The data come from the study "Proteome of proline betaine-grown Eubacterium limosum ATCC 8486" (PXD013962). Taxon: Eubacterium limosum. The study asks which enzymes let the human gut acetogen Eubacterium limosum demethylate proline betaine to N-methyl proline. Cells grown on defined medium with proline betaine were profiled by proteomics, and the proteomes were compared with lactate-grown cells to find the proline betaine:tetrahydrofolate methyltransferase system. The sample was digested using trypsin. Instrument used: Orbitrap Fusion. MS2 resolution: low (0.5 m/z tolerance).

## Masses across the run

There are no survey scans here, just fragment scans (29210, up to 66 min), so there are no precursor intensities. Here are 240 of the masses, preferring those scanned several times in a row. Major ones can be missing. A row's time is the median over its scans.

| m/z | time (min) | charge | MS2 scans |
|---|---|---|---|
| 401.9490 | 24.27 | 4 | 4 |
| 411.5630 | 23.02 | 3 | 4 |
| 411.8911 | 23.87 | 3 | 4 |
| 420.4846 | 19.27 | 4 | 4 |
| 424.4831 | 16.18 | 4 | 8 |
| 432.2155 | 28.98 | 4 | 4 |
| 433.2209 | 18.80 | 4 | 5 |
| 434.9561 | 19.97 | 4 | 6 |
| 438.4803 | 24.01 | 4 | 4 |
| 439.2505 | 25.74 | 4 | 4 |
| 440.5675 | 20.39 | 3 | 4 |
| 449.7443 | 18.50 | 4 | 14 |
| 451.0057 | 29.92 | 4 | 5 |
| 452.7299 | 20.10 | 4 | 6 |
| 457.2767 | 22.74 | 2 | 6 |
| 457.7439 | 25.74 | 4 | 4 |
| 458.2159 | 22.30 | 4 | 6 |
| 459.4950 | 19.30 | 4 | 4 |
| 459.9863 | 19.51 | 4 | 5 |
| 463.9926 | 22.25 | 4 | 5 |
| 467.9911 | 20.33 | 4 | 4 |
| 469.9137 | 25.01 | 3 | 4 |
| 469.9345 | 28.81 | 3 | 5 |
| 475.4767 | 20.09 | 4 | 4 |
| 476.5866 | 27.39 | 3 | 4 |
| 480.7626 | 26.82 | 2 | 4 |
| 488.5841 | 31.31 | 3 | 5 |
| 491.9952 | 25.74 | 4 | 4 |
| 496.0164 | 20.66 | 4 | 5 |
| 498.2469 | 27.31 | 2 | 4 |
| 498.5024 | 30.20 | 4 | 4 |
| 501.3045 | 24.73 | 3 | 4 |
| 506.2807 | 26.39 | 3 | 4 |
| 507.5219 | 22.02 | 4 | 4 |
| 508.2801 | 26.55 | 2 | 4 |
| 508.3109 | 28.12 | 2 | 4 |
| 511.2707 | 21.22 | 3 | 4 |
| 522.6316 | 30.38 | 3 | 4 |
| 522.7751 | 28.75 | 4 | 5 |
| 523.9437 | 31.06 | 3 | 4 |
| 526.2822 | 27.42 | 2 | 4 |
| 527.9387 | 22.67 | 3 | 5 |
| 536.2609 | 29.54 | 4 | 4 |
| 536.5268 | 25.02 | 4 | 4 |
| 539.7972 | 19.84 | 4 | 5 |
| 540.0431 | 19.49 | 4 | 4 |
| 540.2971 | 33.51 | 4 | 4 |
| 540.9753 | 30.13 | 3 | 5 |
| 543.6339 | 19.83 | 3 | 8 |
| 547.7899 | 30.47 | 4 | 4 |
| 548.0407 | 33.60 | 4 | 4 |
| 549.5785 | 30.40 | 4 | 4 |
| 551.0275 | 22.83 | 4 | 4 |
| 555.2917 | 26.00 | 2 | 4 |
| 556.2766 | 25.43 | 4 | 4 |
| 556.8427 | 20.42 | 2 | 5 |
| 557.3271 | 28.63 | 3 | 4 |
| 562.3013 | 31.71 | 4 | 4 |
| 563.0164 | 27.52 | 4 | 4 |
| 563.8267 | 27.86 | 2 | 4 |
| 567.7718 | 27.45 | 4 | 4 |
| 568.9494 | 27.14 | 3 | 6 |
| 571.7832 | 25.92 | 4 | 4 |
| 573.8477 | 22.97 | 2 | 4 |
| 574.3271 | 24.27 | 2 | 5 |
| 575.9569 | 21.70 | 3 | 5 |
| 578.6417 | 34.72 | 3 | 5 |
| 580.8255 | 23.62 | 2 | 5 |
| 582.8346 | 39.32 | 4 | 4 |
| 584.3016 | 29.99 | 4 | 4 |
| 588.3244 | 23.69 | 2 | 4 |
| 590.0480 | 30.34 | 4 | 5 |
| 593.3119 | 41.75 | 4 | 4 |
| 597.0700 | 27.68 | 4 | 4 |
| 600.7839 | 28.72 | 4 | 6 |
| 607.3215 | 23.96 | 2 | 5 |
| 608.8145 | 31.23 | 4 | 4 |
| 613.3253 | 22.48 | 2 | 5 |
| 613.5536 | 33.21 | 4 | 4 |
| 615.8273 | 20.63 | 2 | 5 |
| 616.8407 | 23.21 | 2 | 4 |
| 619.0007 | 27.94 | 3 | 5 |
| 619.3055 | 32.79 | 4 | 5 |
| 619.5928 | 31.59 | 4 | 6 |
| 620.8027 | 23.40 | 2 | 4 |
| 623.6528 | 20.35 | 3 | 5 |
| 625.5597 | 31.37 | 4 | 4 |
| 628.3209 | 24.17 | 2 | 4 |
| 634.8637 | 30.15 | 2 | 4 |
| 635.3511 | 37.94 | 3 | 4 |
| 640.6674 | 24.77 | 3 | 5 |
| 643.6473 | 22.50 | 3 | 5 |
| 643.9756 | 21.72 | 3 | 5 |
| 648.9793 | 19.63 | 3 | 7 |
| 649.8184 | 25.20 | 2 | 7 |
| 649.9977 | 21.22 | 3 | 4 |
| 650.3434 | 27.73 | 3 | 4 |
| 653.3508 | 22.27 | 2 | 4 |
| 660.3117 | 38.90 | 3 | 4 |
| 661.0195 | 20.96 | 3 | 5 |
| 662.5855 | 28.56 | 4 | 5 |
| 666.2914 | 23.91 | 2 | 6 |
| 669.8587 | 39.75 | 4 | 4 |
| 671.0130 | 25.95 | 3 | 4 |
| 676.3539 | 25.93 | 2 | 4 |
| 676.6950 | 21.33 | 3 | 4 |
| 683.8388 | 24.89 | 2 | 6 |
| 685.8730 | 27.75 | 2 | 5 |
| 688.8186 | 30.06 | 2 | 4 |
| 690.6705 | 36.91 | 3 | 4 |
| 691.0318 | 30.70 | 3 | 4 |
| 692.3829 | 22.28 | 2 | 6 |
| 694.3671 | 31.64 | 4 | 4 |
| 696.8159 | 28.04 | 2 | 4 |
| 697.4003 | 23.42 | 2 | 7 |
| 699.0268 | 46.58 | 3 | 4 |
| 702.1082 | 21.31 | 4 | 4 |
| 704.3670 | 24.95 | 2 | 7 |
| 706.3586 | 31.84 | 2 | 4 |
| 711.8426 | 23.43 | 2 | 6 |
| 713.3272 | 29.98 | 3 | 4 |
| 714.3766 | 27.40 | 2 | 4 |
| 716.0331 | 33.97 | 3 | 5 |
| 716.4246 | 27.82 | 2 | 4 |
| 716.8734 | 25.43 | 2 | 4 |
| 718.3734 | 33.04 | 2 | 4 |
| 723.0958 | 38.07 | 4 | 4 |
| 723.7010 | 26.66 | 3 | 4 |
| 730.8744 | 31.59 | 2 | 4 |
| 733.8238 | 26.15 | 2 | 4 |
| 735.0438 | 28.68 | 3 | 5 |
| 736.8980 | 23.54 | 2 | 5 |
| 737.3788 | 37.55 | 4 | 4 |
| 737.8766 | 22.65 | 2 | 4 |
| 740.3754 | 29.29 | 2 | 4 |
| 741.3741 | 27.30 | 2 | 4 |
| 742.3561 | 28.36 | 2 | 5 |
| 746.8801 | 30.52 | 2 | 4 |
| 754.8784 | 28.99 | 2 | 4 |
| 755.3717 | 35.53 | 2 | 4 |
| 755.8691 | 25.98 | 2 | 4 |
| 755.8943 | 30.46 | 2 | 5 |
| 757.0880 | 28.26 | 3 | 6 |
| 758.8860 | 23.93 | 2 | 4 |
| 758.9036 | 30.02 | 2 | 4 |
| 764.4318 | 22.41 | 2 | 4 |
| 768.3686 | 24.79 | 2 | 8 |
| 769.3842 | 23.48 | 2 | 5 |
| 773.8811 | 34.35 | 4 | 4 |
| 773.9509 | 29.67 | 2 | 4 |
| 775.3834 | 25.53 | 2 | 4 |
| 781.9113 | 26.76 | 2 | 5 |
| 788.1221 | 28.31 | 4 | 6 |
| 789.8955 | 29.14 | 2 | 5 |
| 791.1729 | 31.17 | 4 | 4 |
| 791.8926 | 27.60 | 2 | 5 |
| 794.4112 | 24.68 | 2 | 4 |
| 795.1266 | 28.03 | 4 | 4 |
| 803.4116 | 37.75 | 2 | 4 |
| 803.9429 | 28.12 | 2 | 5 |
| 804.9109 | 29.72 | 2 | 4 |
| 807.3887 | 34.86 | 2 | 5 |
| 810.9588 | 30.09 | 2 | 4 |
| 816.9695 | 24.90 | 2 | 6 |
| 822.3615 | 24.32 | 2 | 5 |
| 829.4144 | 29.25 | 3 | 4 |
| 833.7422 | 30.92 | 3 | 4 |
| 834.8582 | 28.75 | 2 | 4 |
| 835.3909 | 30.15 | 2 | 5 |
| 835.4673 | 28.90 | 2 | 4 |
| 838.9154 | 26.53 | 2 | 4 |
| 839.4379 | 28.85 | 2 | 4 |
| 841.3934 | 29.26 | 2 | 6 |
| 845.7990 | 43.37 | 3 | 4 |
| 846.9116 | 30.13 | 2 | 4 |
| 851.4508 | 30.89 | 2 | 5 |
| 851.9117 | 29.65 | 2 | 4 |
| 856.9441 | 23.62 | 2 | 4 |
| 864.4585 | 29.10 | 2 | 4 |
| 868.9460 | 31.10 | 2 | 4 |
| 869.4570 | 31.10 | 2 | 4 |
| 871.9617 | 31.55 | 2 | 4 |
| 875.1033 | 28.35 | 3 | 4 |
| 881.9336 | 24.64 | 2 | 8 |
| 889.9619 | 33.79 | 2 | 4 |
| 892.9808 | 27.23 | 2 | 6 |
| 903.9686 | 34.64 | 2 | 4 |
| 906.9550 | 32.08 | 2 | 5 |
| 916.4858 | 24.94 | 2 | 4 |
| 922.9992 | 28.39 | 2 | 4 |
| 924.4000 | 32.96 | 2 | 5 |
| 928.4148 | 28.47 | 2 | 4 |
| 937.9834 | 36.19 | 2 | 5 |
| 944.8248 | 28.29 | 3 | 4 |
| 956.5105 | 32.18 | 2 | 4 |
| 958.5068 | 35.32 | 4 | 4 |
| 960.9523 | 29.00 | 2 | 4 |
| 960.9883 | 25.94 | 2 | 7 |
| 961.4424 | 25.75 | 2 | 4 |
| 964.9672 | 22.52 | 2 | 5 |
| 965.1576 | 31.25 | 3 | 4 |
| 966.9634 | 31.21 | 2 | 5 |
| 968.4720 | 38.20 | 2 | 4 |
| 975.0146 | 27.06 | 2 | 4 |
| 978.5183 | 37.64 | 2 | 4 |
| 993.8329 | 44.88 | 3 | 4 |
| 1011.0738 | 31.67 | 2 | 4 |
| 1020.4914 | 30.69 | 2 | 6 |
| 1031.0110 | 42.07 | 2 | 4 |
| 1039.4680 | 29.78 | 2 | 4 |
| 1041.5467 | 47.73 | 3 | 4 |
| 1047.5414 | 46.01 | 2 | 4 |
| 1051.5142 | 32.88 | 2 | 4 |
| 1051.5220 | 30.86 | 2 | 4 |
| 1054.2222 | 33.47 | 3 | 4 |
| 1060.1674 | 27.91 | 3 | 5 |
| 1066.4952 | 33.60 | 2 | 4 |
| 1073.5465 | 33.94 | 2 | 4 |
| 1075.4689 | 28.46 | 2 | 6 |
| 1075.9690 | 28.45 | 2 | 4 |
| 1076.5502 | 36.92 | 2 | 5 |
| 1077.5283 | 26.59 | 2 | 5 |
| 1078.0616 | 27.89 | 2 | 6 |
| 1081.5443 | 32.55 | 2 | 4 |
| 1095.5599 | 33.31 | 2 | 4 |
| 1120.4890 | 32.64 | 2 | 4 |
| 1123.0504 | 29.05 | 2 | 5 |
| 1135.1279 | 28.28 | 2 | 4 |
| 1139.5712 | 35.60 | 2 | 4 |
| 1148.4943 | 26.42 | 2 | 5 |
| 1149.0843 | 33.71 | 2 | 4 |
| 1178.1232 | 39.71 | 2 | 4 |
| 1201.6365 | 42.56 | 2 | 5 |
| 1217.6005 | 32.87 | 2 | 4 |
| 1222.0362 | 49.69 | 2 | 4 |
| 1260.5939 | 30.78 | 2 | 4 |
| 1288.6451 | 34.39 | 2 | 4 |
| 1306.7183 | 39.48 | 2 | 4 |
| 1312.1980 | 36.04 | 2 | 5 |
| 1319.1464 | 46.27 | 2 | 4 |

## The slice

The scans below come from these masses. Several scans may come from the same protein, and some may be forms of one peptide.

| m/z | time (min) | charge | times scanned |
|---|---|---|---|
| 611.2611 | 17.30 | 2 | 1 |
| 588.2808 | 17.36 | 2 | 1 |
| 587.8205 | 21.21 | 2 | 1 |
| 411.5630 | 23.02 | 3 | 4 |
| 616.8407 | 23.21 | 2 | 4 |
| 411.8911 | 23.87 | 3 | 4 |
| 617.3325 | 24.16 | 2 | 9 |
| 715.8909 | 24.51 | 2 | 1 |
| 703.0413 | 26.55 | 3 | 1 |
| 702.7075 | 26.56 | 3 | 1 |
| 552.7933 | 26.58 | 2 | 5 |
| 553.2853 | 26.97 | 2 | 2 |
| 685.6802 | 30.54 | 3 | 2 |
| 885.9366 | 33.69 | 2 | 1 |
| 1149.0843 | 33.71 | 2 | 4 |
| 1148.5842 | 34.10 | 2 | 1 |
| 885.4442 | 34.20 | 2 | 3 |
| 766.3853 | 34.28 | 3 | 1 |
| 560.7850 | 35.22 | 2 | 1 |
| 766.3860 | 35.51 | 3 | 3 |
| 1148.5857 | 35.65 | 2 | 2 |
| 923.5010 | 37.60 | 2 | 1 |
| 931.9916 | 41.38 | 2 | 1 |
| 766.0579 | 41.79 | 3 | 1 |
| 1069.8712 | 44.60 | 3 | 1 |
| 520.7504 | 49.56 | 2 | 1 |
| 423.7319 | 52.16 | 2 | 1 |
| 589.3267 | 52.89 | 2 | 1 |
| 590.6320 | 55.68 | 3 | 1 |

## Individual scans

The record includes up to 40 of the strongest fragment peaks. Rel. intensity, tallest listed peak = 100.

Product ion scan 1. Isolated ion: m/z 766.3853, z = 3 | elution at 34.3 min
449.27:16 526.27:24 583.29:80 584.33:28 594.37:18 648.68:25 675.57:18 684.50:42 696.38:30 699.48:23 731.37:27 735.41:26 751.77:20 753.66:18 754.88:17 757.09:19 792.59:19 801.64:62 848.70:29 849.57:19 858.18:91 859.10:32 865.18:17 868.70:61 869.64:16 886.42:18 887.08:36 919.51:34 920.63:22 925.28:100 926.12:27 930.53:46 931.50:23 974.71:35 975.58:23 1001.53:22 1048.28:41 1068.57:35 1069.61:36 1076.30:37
Matches:
1) SDFVLNHAGILQ[Deamidated]AYALGSYEK, tentative, 50%
2) SDFVLN[Deamidated]HAGILQAYALGSYEK, tentative, 45%
Source protein: Proline betaine:corrinoid methyltransferase (mtpB, P0DX09)
Assigned peaks, assuming the first: 925.28 = y17++; 858.18 = b16++; 583.29 = y5; 801.64 = b15++; 868.70 = y16++; 930.53 = y8; 684.50 = b13++; 1048.28 = y19++; 1076.30 = b20++; 974.71 = y18++; 696.38 = y6; 526.27 = y4; 931.50 = y8 iso1; 1001.53 = y9; 757.09 = b14-H2O++; 792.59 = b15-H2O++; 886.42 = b17++; 675.57 = b13-H2O++; 449.27 = b4

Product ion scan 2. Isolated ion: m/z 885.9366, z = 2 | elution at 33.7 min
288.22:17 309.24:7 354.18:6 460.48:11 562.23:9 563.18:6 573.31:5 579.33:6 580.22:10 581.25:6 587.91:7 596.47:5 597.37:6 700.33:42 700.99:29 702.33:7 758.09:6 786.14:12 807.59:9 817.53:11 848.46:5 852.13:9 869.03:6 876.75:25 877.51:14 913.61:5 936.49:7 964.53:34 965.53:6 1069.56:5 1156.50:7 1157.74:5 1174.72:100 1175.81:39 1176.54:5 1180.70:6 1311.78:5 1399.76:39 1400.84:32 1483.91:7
Matches:
1) QAGN[Deamidated]PQPIFDEIGDLR, leaning, 65%
2) Q[Deamidated]AGNPQPIFDEIGDLR, doubtful, 30%
3) QAGNPQ[Deamidated]PIFDEIGDLR, doubtful, 5%
Source protein: Proline betaine:corrinoid methyltransferase (mtpB, P0DX09)
Assigned peaks, assuming the first: 1174.72 = y10; 700.33 = y12++; 1175.81 = y10 iso1; 1399.76 = y12; 964.53 = y8; 1400.84 = y12 iso1; 876.75 = prec-H2O++; 288.22 = y2; 817.53 = y7; 460.48 = y4; 580.22 = b6-NH3; 807.59 = b8; 702.33 = y6; 587.91 = y10++; 1483.91 = b14; 936.49 = b9-H2O; 579.33 = b6-H2O; 758.09 = y13++; 965.53 = y8 iso1; 354.18 = b4-H2O; 1180.70 = b11-H2O; 597.37 = b6; 573.31 = y5; 1069.56 = b10; 1311.78 = b12

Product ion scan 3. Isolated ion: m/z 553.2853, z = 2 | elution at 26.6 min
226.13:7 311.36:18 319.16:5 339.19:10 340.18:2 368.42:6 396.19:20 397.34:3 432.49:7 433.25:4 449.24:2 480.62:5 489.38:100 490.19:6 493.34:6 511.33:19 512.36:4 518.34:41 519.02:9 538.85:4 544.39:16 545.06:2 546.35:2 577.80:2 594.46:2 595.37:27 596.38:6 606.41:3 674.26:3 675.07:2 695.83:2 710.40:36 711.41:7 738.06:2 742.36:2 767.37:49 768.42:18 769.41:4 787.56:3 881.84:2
Matches:
1) AGPLGN[Deamidated]YLSGR, confident, 99%
Source protein: Proline betaine:corrinoid methyltransferase (mtpB, P0DX09)
Assigned peaks: 489.38 = y9++; 767.37 = y7; 710.40 = y6; 595.37 = y5; 396.19 = b5; 511.33 = b6; 311.36 = a4; 768.42 = y7 iso1; 544.39 = prec-H2O++; 339.19 = b4; 226.13 = b3; 711.41 = y6 iso1; 596.38 = y5 iso1; 493.34 = b6-H2O; 319.16 = y3; 512.36 = b6 iso1; 674.26 = b7; 397.34 = b5 iso1

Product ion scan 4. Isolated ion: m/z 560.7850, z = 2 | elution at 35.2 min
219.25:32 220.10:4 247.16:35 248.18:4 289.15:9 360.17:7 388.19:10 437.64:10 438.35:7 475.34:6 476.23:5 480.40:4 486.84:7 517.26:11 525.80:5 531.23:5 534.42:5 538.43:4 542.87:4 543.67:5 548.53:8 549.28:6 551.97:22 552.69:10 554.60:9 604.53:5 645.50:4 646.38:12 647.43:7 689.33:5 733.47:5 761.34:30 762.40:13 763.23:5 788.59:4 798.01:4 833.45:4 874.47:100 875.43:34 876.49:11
Matches:
1) FVLDEEVNR, confident, 99%
Source protein: Proline betaine:corrinoid methyltransferase (mtpB, P0DX09)
Assigned peaks: 874.47 = y7; 247.16 = b2; 875.43 = y7 iso1; 219.25 = a2; 761.34 = y6; 551.97 = prec-H2O++; 762.40 = y6 iso1; 646.38 = y5; 517.26 = y4; 552.69 = prec-NH3++; 437.64 = y7++; 388.19 = y3; 289.15 = y2; 360.17 = b3; 475.34 = b4; 733.47 = b6

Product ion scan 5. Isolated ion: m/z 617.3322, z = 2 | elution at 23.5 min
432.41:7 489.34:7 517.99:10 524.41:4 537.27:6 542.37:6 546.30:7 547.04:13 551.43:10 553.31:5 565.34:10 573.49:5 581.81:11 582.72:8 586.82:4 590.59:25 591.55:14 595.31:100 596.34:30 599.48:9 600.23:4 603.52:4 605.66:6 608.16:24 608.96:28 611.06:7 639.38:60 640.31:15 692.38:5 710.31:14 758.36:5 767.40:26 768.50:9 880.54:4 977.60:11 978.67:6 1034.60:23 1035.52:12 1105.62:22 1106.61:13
Compared with scan 3, this peptide measures about 128.09 Da heavier. Recurring here: that scan's y5, y6, y7 and y9++. Shifted by that mass: scan 3's b5 to 524.41 (b6 here), b6 to 639.38 (b7 here).
Matches:
1) KAGPLGN[Deamidated]YLSGR, confident, 99%
Source protein: Proline betaine:corrinoid methyltransferase (mtpB, P0DX09)
Assigned peaks: 595.31 = y5; 639.38 = b7; 596.34 = y5 iso1; 767.40 = y7; 608.16 = prec-H2O++; 1034.60 = y10; 1105.62 = y11; 640.31 = b7 iso1; 710.31 = y6; 1106.61 = y11 iso1; 1035.52 = y10 iso1; 977.60 = y9; 517.99 = y10++; 768.50 = y7 iso1; 489.34 = y9++; 432.41 = y4; 978.67 = y9 iso1; 692.38 = y6-H2O; 553.31 = y11++; 880.54 = y8; 524.41 = b6

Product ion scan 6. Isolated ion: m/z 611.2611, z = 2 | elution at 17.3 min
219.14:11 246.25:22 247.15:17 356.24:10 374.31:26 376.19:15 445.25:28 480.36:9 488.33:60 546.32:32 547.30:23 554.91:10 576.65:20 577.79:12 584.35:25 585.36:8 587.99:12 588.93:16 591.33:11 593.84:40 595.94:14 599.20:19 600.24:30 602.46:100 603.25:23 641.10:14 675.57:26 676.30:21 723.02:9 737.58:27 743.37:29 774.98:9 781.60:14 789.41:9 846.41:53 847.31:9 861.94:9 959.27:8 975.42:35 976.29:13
Matches:
1) DMEGNETAQAR, confident, 99%
Source protein: Putative pre-16S rRNA nuclease (yrrK, A0A6N3BMM6)
Assigned peaks: 602.46 = prec-H2O++; 488.33 = y9++; 846.41 = y8; 975.42 = y9; 546.32 = y5; 445.25 = y4; 374.31 = y3; 246.25 = y2; 676.30 = b6; 247.15 = b2; 376.19 = b3; 976.29 = y9 iso1; 219.14 = a2; 356.24 = y3-H2O; 789.41 = y7; 847.31 = y8 iso1

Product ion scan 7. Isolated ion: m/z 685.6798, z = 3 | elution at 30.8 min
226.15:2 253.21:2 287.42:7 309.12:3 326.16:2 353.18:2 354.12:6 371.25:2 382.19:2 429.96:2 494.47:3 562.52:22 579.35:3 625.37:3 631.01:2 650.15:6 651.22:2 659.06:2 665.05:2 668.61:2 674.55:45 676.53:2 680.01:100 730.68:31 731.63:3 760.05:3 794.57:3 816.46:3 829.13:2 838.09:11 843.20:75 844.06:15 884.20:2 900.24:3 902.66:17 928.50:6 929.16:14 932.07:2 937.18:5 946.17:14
Matches:
1) QAGNPQPIFDEIGDLRER, confident, 99%
Source protein: Proline betaine:corrinoid methyltransferase (mtpB, P0DX09)
Assigned peaks: 680.01 = prec-H2O+++; 843.20 = y14++; 730.68 = y12++; 562.52 = y14+++; 354.12 = b4-NH3; 928.50 = y16++; 494.47 = y8++; 625.37 = y10++; 579.35 = b6-NH3; 794.57 = y13++; 900.24 = y15++; 371.25 = b4

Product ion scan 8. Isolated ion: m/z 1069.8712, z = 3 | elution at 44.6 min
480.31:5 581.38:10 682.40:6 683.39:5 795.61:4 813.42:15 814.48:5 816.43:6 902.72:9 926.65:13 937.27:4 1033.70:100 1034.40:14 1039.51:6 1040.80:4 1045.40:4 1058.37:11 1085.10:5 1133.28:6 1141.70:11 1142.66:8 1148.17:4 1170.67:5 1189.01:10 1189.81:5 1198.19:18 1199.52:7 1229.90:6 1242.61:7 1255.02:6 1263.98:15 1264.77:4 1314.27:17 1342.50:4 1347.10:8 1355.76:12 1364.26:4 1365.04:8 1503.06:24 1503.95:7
Matches:
1) TGIAGTDSLKPDYQAGVESFMILMTTYLGK, fairly confident, 90%
Source protein: Proline betaine:corrinoid methyltransferase (mtpB, P0DX09)
Assigned peaks: 1503.06 = b28++; 1198.19 = b23++; 1314.27 = b25++; 813.42 = y7; 1263.98 = b24++; 926.65 = y8; 1355.76 = b26-H2O++; 1141.70 = b22++; 1189.01 = b23-H2O++; 581.38 = y5; 902.72 = b18++; 682.40 = y6; 1039.51 = y9; 816.43 = b9; 480.31 = y4; 814.48 = y7 iso1; 1170.67 = y10; 1085.10 = b21++

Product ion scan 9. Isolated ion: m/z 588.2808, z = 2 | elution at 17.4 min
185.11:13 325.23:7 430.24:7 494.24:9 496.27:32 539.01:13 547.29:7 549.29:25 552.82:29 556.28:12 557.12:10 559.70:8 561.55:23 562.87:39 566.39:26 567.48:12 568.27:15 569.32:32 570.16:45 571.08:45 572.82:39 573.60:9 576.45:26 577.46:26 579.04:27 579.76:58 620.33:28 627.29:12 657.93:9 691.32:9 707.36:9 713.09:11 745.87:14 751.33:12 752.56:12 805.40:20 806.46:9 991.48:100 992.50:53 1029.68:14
Matches:
1) AIGENAADSAEK, confident, 99%
Source protein: Glutamate mutase L (PTZ04_16440, A0ABT5UT68)
Assigned peaks: 991.48 = y10; 579.76 = prec-H2O++; 992.50 = y10 iso1; 496.27 = y10++; 552.82 = y11++; 620.33 = y6; 549.29 = y5; 805.40 = y8; 185.11 = b2; 627.29 = b7; 556.28 = b6; 806.46 = y8 iso1; 691.32 = y7

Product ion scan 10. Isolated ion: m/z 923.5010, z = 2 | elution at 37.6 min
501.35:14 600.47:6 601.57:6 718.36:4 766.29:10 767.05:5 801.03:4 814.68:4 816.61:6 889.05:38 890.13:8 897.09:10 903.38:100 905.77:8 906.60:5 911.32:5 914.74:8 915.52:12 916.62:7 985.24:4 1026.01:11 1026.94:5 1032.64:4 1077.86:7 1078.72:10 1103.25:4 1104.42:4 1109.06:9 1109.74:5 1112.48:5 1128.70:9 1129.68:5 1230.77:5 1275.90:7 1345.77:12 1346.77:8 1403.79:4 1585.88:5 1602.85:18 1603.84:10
Matches:
1) DVVEQFNVTTLVSGLPK, confident, 99%
Source protein: Putative pre-16S rRNA nuclease (yrrK, A0A6N3BMM6)
Assigned peaks: 1602.85 = b15; 501.35 = y5; 915.52 = y9; 1345.77 = b12; 1603.84 = b15 iso1; 1128.70 = y11; 1346.77 = b12 iso1; 914.74 = prec-H2O++; 1275.90 = y12; 916.62 = y9 iso1; 600.47 = y6; 816.61 = y15++; 1129.68 = y11 iso1; 1585.88 = b15-NH3; 814.68 = y8; 1032.64 = b9; 1403.79 = y13; 718.36 = b6

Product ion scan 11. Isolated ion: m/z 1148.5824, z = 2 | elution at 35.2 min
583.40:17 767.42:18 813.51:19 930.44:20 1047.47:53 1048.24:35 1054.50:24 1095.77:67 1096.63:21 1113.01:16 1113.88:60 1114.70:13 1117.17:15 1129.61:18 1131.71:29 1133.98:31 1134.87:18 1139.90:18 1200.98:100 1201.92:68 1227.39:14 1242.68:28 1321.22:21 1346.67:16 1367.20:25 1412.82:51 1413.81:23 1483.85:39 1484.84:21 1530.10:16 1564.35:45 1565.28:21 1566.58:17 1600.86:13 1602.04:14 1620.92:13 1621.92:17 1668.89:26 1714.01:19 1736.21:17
Matches:
1) SDFVLNHAGILQAYALGSYEK, confident, 99%
Source protein: Proline betaine:corrinoid methyltransferase (mtpB, P0DX09)
Assigned peaks: 1047.47 = y19++; 1412.82 = y13; 1483.85 = y14; 1242.68 = y11; 1054.50 = b10; 1413.81 = y13 iso1; 1484.84 = y14 iso1; 930.44 = y8; 1714.01 = b16; 813.51 = b7; 1129.61 = y10; 1139.90 = prec-H2O++; 767.42 = y7; 583.40 = y5; 1602.04 = b15 iso1; 1600.86 = b15; 1620.92 = y15

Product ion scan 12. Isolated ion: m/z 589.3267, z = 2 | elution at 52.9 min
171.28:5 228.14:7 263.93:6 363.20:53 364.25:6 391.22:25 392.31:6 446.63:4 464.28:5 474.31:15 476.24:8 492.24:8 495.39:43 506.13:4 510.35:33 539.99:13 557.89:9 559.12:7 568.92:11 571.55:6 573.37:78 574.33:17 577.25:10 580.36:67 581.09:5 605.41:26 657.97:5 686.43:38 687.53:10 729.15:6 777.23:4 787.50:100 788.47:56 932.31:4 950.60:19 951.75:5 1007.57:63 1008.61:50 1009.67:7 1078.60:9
Matches:
1) VAGYTLPDLTK, confident, 99%
Source protein: Proline betaine:corrinoid methyltransferase (mtpB, P0DX09)
Assigned peaks: 787.50 = y7; 573.37 = y5; 580.36 = prec-H2O++; 1007.57 = y9; 788.47 = y7 iso1; 363.20 = a4; 1008.61 = y9 iso1; 686.43 = y6; 605.41 = b6; 391.22 = b4; 950.60 = y8; 574.33 = y5 iso1; 474.31 = b5-H2O; 539.99 = y10++; 687.53 = y6 iso1; 1078.60 = y10; 476.24 = y4; 492.24 = b5; 228.14 = b3; 392.31 = b4 iso1; 171.28 = b2; 951.75 = y8 iso1; 464.28 = a5

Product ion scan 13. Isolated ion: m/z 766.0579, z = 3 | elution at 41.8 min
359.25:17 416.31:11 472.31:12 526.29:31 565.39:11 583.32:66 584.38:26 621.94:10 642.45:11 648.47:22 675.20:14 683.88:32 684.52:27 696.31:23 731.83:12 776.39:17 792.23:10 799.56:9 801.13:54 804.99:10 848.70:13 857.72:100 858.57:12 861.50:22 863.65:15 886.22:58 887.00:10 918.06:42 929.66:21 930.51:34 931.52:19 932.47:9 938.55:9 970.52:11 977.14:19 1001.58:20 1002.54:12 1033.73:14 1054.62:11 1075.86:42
The same neutral mass as scan 11, in a different charge state, but 7 min later. Shared peaks include scan 11's b10, y5 and y8.
Matches:
1) SDFVLNHAGILQAYALGSYEK, fairly confident, 90%
Source protein: Proline betaine:corrinoid methyltransferase (mtpB, P0DX09)
Assigned peaks: 857.72 = b16++; 583.32 = y5; 886.22 = b17++; 801.13 = b15++; 1075.86 = b20++; 930.51 = y8; 683.88 = b13++; 526.29 = y4; 696.31 = y6; 648.47 = b12++; 929.66 = b18++; 1001.58 = y9; 931.52 = y8 iso1; 848.70 = b16-H2O++; 1002.54 = y9 iso1; 1054.62 = b10; 565.39 = y10++ or y5-H2O; 621.94 = y11++

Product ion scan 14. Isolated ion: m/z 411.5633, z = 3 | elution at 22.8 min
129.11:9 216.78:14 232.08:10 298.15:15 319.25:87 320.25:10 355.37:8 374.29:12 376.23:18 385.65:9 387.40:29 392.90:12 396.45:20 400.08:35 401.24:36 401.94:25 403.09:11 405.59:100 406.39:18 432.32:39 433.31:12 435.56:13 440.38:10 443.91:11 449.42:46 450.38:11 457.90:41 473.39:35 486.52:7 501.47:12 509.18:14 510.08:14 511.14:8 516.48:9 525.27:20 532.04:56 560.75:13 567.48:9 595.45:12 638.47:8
Compared with scan 3, the neutral mass is about 127.11 Da heavier. The peaks in common include that scan's y3 and y5. Moved by the same mass: that scan's b6 to 638.47 (b7 here).
Matches:
1) KAGPLGNYLSGR, confident, 99%
Source protein: Proline betaine:corrinoid methyltransferase (mtpB, P0DX09)
Assigned peaks: 405.59 = prec-H2O+++; 319.25 = y3; 457.90 = b9++; 432.32 = y4; 401.24 = b8++; 216.78 = y4++; 501.47 = b10++; 433.31 = y4 iso1; 595.45 = y5; 440.38 = y8++; 232.08 = y2; 129.11 = b3++; 638.47 = b7; 355.37 = y6++

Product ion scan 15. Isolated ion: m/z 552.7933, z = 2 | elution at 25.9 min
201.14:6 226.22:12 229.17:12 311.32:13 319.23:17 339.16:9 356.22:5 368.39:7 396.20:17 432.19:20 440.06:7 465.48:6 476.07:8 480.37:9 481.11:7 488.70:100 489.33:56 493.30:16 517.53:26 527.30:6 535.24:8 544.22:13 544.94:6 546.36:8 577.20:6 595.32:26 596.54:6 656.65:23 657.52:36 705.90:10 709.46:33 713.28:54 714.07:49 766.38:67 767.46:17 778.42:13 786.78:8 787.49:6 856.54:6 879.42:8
Compared with scan 3, the neutral mass is about 0.98 Da lighter. The peaks in common include scan 3's b3, b4, b5, y3 and y5.
Matches:
1) AGPLGNYLSGR, confident, 99%
Source protein: Proline betaine:corrinoid methyltransferase (mtpB, P0DX09)
Assigned peaks: 488.70 = y9++; 766.38 = y7; 709.46 = y6; 517.53 = y10++; 595.32 = y5; 432.19 = y4; 767.46 = y7 iso1; 396.20 = b5; 319.23 = y3; 493.30 = b6-NH3; 226.22 = b3; 339.16 = b4; 879.42 = y8; 577.20 = y5-H2O; 856.54 = b9-NH3

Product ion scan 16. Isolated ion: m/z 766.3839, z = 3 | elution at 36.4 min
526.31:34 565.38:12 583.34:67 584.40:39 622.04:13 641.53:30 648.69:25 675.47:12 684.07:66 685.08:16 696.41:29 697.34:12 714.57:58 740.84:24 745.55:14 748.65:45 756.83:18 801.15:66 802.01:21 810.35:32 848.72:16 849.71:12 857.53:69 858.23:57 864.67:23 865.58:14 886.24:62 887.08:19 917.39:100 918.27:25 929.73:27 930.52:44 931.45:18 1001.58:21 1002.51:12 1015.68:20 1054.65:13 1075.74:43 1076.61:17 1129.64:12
Matches:
1) SDFVLN[Deamidated]HAGILQAYALGSYEK, tentative, 45%
2) SDFVLNHAGILQAYALGSYEK picked at isotope +1, doubtful, 20%
3) SDFVLNHAGILQ[Deamidated]AYALGSYEK, doubtful, 15%
Source protein: Proline betaine:corrinoid methyltransferase (mtpB, P0DX09)
Assigned peaks, assuming the first: 583.34 = y5; 858.23 = b16++; 930.52 = y8; 526.31 = y4; 696.41 = y6; 1001.58 = y9; 931.45 = y8 iso1; 622.04 = y11++; 697.34 = y6 iso1; 675.47 = b13-H2O++; 1129.64 = y10; 1002.51 = y9 iso1; 565.38 = y10++ or y5-H2O

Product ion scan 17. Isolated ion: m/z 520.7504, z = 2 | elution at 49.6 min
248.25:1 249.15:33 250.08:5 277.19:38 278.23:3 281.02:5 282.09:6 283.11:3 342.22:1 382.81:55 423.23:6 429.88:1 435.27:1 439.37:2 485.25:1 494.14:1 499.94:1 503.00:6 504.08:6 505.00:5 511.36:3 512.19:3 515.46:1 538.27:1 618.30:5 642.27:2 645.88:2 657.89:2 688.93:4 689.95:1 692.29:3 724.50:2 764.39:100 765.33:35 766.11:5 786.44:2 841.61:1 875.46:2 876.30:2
Matches:
1) YLPEDEKF, confident, 99%
Source protein: Proline betaine:corrinoid methyltransferase (mtpB, P0DX09)
Assigned peaks: 764.39 = y6; 382.81 = y6++; 277.19 = b2; 765.33 = y6 iso1; 249.15 = a2; 423.23 = y3; 618.30 = b5; 439.37 = y7++; 875.46 = b7

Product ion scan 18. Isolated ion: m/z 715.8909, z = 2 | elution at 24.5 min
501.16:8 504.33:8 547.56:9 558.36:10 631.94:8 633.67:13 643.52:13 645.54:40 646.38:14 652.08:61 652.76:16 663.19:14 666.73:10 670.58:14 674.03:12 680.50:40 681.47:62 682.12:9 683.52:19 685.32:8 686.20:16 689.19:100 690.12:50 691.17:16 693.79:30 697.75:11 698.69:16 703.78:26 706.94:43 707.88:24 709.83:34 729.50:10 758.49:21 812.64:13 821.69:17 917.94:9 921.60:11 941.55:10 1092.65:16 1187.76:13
Against scan 15, this peptide measures about 326.20 Da heavier. Shifted by that mass, divided by the ion's charge: that scan's y3 to 645.54 (y6 here), y4 to 758.49 (y7 here), y5 to 921.60 (y8 here), y7 to 1092.65 (y10 here), y9++ to 652.08 (y12++ here).
Matches:
1) AGPLGNYLSGRTPK, confident, 99%
Source protein: Proline betaine:corrinoid methyltransferase (mtpB, P0DX09)
Assigned peaks: 652.08 = y12++; 706.94 = prec-H2O++; 645.54 = y6; 680.50 = y13++; 758.49 = y7; 1092.65 = y10; 646.38 = y6 iso1; 1187.76 = b12; 921.60 = y8; 558.36 = y5; 501.16 = y4

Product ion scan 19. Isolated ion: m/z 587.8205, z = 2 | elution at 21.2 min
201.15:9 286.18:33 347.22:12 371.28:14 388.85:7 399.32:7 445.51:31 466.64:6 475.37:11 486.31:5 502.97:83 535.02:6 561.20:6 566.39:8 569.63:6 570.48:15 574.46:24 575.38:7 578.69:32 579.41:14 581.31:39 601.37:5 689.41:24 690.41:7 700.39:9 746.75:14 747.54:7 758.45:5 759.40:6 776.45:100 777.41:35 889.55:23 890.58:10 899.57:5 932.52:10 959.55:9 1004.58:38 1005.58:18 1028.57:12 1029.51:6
Matches:
1) GIDISDVKAEK, confident, 99%
Source protein: Proline betaine:corrinoid methyltransferase (mtpB, P0DX09)
Assigned peaks: 776.45 = y7; 502.97 = y9++; 1004.58 = y9; 777.41 = y7 iso1; 286.18 = b3; 578.69 = prec-H2O++; 445.51 = y8++; 689.41 = y6; 574.46 = y5; 889.55 = y8; 1005.58 = y9 iso1; 371.28 = a4; 347.22 = y3; 1028.57 = b10; 475.37 = y4; 890.58 = y8 iso1; 700.39 = b7; 690.41 = y6 iso1; 399.32 = b4; 575.38 = y5 iso1; 388.85 = y7++; 1029.51 = b10 iso1; 759.40 = y7-NH3; 758.45 = y7-H2O; 486.31 = b5; 899.57 = b9; 601.37 = b6

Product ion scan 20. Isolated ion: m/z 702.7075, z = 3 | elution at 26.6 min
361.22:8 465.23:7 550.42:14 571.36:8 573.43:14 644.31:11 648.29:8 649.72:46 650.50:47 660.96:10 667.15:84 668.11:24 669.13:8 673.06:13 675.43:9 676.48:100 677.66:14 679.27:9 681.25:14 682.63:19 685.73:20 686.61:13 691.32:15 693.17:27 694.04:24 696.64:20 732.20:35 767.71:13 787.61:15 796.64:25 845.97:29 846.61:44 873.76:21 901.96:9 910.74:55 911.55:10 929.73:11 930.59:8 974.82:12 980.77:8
Matches:
1) ASKEVEERVAGYTLPDLTK, confident, 99%
Source protein: Proline betaine:corrinoid methyltransferase (mtpB, P0DX09)
Assigned peaks: 667.15 = y12++; 910.74 = y16++; 650.50 = y17+++; 732.20 = y13++; 845.97 = y15++; 796.64 = y14++; 873.76 = b16++; 787.61 = y7; 573.43 = y5; 550.42 = b10++; 767.71 = b14++; 974.82 = y17++; 929.73 = b8; 644.31 = b6; 679.27 = y18+++; 930.59 = b8 iso1; 361.22 = y3; 980.77 = b18++; 465.23 = b8++

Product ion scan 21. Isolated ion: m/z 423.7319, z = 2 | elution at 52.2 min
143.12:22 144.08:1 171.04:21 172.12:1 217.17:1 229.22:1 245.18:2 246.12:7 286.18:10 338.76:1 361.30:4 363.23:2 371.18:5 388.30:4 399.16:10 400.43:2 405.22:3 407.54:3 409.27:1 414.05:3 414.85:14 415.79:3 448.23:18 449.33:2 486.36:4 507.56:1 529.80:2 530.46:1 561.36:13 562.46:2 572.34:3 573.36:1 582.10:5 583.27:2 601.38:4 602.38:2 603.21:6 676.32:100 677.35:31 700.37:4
Against scan 19, this peptide measures about 328.18 Da lighter. The peaks in common include that scan's b3, b4, b5, b6 and b7. Moved by the same mass: scan 19's y5 to 246.12 (y2 here), y6 to 361.30 (y3 here), y7 to 448.23 (y4 here), y8 to 561.36 (y5 here), y9 to 676.32 (y6 here).
Matches:
1) GIDISDVK, confident, 99%
Source protein: Proline betaine:corrinoid methyltransferase (mtpB, P0DX09)
Assigned peaks: 676.32 = y6; 677.35 = y6 iso1; 143.12 = a2; 171.04 = b2; 448.23 = y4; 414.85 = prec-H2O++; 561.36 = y5; 399.16 = b4; 286.18 = b3; 246.12 = y2; 371.18 = a4; 700.37 = b7; 361.30 = y3; 601.38 = b6; 486.36 = b5; 602.38 = b6 iso1; 562.46 = y5 iso1; 449.33 = y4 iso1

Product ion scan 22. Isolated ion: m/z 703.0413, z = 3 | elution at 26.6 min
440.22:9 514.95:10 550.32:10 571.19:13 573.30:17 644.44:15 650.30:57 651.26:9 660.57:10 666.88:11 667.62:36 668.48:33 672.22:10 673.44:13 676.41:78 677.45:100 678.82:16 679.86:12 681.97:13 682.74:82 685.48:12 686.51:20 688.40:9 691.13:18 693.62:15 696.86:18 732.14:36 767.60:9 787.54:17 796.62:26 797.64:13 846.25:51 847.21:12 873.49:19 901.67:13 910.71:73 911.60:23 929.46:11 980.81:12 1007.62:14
Matches:
1) ASKEVEERVAGYTLPDLTK picked at isotope +1, confident, 99%
Source protein: Proline betaine:corrinoid methyltransferase (mtpB, P0DX09)
Assigned peaks: 910.71 = y16++; 650.30 = y17+++; 846.25 = y15++; 667.62 = y12++; 732.14 = y13++; 796.62 = y14++; 686.51 = y6; 873.49 = b16++; 696.86 = prec-H2O+++; 787.54 = y7; 573.30 = y5; 644.44 = b6; 1007.62 = y9; 980.81 = b18++; 929.46 = b8; 550.32 = b10++; 660.57 = b12++; 514.95 = b9++; 767.60 = b14++

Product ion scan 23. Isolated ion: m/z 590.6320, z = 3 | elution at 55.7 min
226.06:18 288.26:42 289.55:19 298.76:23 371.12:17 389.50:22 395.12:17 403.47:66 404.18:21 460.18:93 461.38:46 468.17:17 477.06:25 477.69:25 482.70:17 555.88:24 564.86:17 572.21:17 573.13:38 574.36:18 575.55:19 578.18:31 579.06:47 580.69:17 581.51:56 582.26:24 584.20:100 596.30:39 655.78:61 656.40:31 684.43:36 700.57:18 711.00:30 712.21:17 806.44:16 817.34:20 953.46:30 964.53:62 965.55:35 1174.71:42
Against scan 7, the neutral mass is about 285.14 Da lighter. Recurring here: scan 7's b4. Shifted by that mass, divided by the ion's charge: scan 7's y10++ to 482.70 (y8++ here), y14++ to 700.57 (y12++ here).
Matches:
1) QAGNPQPIFDEIGDLR, confident, 99%
Source protein: Proline betaine:corrinoid methyltransferase (mtpB, P0DX09)
Assigned peaks: 460.18 = y4; 964.53 = y8; 655.78 = b12++; 1174.71 = y10; 288.26 = y2; 596.30 = b6; 573.13 = y5; 684.43 = b13++; 965.55 = y8 iso1; 953.46 = b9; 477.69 = b9++; 298.76 = b6++; 404.18 = b8++; 817.34 = y7; 700.57 = y12++; 482.70 = y8++; 371.12 = b4; 468.17 = b5; 806.44 = b8

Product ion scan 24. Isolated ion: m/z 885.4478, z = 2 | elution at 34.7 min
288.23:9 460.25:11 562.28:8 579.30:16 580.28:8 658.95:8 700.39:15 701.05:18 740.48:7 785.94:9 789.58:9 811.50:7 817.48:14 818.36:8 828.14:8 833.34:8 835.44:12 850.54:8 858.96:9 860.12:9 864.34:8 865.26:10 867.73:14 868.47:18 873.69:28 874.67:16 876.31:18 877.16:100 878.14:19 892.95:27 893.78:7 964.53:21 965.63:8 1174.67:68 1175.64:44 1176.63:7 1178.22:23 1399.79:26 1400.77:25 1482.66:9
Same neutral mass as scan 23, in a different charge state, but 21 min earlier. The peaks in common include scan 23's y2, y4, y7, y8, y10 and y12++.
Matches:
1) QAGNPQPIFDEIGDLR, fairly confident, 90%
Source protein: Proline betaine:corrinoid methyltransferase (mtpB, P0DX09)
Assigned peaks: 1174.67 = y10; 1175.64 = y10 iso1; 1399.79 = y12; 1400.77 = y12 iso1; 964.53 = y8; 876.31 = prec-H2O++; 579.30 = b6-NH3; 700.39 = y12++; 817.48 = y7; 460.25 = y4; 288.23 = y2; 785.94 = y14++; 1482.66 = b14; 965.63 = y8 iso1; 818.36 = y7 iso1; 580.28 = b6-NH3 iso1

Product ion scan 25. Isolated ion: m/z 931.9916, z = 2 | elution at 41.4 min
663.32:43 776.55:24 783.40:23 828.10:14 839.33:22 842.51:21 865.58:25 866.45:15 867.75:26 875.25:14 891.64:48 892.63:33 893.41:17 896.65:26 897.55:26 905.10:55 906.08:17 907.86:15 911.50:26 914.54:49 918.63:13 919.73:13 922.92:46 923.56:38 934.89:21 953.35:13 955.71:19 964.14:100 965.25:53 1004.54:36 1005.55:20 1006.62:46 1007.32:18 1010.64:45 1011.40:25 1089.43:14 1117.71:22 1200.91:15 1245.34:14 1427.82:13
Matches:
1) QFDLNQLLDINIGGFR, confident, 99%
Source protein: Spore photoproduct lyase (B2M23_20310, A0AAC9W4J0)
Assigned peaks: 891.64 = y8; 922.92 = prec-H2O++; 663.32 = y6; 1004.54 = y9; 892.63 = y8 iso1; 776.55 = y7; 1117.71 = y10; 842.51 = b7-NH3; 1005.55 = y9 iso1; 1427.82 = b12

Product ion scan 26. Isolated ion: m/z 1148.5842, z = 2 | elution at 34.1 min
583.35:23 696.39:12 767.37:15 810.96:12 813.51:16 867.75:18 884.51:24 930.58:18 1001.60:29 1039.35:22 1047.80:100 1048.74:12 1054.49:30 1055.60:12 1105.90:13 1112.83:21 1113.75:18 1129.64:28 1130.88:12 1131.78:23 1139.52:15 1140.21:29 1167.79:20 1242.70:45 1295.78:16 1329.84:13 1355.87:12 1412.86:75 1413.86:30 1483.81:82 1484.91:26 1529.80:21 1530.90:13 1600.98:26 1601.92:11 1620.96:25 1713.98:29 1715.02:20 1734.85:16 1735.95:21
The same neutral mass as scan 13, at another charge, but 8 min earlier. Shared peaks include scan 13's b10, y5, y6, y8 and y9.
Matches:
1) SDFVLNHAGILQAYALGSYEK, confident, 99%
Source protein: Proline betaine:corrinoid methyltransferase (mtpB, P0DX09)
Assigned peaks: 1047.80 = y19++; 1483.81 = y14; 1412.86 = y13; 1242.70 = y11; 1413.86 = y13 iso1; 1054.49 = b10; 1001.60 = y9; 1713.98 = b16; 1129.64 = y10; 1600.98 = b15; 1484.91 = y14 iso1; 1620.96 = y15; 884.51 = b8; 583.35 = y5; 1529.80 = b14; 1735.95 = y16 iso1; 1715.02 = b16 iso1; 1167.79 = b11; 930.58 = y8; 813.51 = b7; 1734.85 = y16; 1295.78 = b12; 767.37 = y7; 1139.52 = prec-H2O++; 1530.90 = b14 iso1; 1055.60 = b10 iso1; 810.96 = y15++; 696.39 = y6; 1355.87 = y12; 1601.92 = b15 iso1

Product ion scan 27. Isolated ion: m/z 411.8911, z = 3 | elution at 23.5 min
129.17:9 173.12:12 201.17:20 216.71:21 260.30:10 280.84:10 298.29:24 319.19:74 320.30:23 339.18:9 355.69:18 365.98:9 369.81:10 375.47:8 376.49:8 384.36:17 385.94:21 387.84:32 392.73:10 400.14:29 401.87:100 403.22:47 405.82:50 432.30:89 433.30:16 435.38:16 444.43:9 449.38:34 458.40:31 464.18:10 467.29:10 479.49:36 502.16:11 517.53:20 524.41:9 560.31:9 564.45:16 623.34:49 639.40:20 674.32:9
The same neutral mass as scan 5, in a different charge state and at about the same time. Recurring here: scan 5's b6, b7 and y4.
Matches:
1) KAGPLGN[Deamidated]YLSGR, confident, 98%
Source protein: Proline betaine:corrinoid methyltransferase (mtpB, P0DX09)
Assigned peaks: 401.87 = b8++; 432.30 = y4; 319.19 = y3; 449.38 = b9-H2O++ or b5-H2O; 458.40 = b9++; 298.29 = y5++; 216.71 = y4++; 639.40 = b7; 355.69 = y6++; 384.36 = y7++; 433.30 = y4 iso1; 502.16 = b10++; 467.29 = b5; 129.17 = b3++; 524.41 = b6

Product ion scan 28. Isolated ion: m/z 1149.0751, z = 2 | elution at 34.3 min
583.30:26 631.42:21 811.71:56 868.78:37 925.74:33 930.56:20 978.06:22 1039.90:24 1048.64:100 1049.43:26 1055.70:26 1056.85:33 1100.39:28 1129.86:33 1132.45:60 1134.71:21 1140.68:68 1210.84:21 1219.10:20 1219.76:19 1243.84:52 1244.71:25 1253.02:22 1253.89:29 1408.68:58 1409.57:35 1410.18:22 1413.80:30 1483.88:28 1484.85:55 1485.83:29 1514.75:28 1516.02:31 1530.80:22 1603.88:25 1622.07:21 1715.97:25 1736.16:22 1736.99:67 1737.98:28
Matches: no peptide assigned

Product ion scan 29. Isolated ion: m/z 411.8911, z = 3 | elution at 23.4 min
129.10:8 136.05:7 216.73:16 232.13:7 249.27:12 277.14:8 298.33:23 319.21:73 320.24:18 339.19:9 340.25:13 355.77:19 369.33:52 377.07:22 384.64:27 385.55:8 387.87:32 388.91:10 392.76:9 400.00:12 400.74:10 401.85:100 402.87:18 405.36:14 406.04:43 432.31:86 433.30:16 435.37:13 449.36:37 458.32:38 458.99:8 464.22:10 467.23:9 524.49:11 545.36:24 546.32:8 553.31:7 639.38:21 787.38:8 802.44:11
Same precursor as scan 27 and at about the same time. The peaks in common include that scan's b8++, b9++, y3, y4, y4++, y5++, y6++ and y7++.
Matches:
1) KAGPLGN[Deamidated]YLSGR, confident, 98%
Source protein: Proline betaine:corrinoid methyltransferase (mtpB, P0DX09)
Assigned peaks: 401.85 = b8++; 432.31 = y4; 319.21 = y3; 406.04 = prec-H2O+++; 458.32 = b9++; 449.36 = b5-H2O or b9-H2O++; 384.64 = y7++; 298.33 = y5++; 639.38 = b7; 355.77 = y6++; 216.73 = y4++; 433.30 = y4 iso1; 802.44 = b8; 524.49 = b6; 467.23 = b5; 392.76 = b8-H2O++; 129.10 = b3++; 232.13 = y2; 136.05 = immonium Y; 553.31 = y11++

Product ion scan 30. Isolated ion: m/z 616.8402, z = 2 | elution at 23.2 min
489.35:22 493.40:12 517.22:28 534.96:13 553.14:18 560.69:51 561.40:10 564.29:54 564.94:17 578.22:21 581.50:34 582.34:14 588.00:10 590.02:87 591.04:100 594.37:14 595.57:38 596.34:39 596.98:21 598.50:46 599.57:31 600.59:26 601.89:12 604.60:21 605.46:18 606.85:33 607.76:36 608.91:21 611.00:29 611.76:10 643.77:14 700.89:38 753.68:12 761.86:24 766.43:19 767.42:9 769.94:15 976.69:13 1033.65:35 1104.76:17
Relative to scan 15, the neutral mass is about 128.09 Da heavier. Shared peaks include that scan's y5 and y7. Shifted by that mass, divided by the ion's charge: that scan's y9++ to 553.14 (y11++ here).
Matches:
1) KAGPLGNYLSGR, fairly confident, 90%
Source protein: Proline betaine:corrinoid methyltransferase (mtpB, P0DX09)
Assigned peaks: 595.57 = y5; 607.76 = prec-H2O++; 1033.65 = y10; 766.43 = y7; 553.14 = y11++; 1104.76 = y11; 976.69 = y9; 767.42 = y7 iso1

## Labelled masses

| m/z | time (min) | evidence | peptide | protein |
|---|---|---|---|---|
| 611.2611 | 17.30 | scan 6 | DMEGNETAQAR | yrrK |
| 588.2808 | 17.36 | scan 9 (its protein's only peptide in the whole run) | AIGENAADSAEK | Glutamate mutase L (A0ABT5UT68) (rests on one peptide) |
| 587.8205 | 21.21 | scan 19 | GIDISDVKAEK | mtpB |
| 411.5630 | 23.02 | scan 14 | KAGPLGNYLSGR | mtpB |
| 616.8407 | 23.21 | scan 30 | KAGPLGNYLSGR | mtpB |
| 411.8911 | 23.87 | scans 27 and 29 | KAGPLGN[Deamidated]YLSGR | mtpB |
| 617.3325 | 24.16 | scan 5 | KAGPLGN[Deamidated]YLSGR | mtpB |
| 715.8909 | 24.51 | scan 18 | AGPLGNYLSGRTPK | mtpB |
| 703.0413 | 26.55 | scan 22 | ASKEVEERVAGYTLPDLTK picked at isotope +1 | mtpB |
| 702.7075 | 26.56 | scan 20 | ASKEVEERVAGYTLPDLTK | mtpB |
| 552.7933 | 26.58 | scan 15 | AGPLGNYLSGR | mtpB |
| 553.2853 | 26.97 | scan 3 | AGPLGN[Deamidated]YLSGR | mtpB |
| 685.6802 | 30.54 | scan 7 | QAGNPQPIFDEIGDLRER | mtpB |
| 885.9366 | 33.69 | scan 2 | QAGN[Deamidated]PQPIFDEIGDLR (site uncertain) | mtpB |
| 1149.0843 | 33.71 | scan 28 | unknown | - |
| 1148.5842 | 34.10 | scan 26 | SDFVLNHAGILQAYALGSYEK | mtpB |
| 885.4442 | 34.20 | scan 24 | QAGNPQPIFDEIGDLR | mtpB |
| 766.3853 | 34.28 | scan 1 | SDFVLNHAGILQ[Deamidated]AYALGSYEK (site uncertain) | mtpB |
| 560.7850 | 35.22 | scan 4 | FVLDEEVNR | mtpB |
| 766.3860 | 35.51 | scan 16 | SDFVLN[Deamidated]HAGILQAYALGSYEK (modification uncertain) | mtpB |
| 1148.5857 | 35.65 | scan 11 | SDFVLNHAGILQAYALGSYEK | mtpB |
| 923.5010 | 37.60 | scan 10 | DVVEQFNVTTLVSGLPK | yrrK |
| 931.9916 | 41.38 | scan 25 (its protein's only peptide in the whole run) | QFDLNQLLDINIGGFR | Spore photoproduct lyase (A0AAC9W4J0) (rests on one peptide) |
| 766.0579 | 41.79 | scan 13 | SDFVLNHAGILQAYALGSYEK | mtpB |
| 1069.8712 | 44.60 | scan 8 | TGIAGTDSLKPDYQAGVESFMILMTTYLGK | mtpB |
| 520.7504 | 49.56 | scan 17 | YLPEDEKF | mtpB |
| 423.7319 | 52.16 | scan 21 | GIDISDVK | mtpB |
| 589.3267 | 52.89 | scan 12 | VAGYTLPDLTK | mtpB |
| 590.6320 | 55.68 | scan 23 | QAGNPQPIFDEIGDLR | mtpB |

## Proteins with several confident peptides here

- Scans 1, 2, 3, 4, 5, 7, 8, 11, 12, 13, 14, 15, 16, 17, 18, 19, 20, 21, 22, 23, 24, 26, 27, 29 and 30: 13 peptides of Proline betaine:corrinoid methyltransferase (mtpB, P0DX09). These scans cover residues 320-379, 387-397, 404-418, 433-469 and 478-485 of its 485 residues.
- Scans 6 and 10: 2 peptides of Putative pre-16S rRNA nuclease (yrrK, A0A6N3BMM6). These scans cover residues 84-111 of its 178 residues.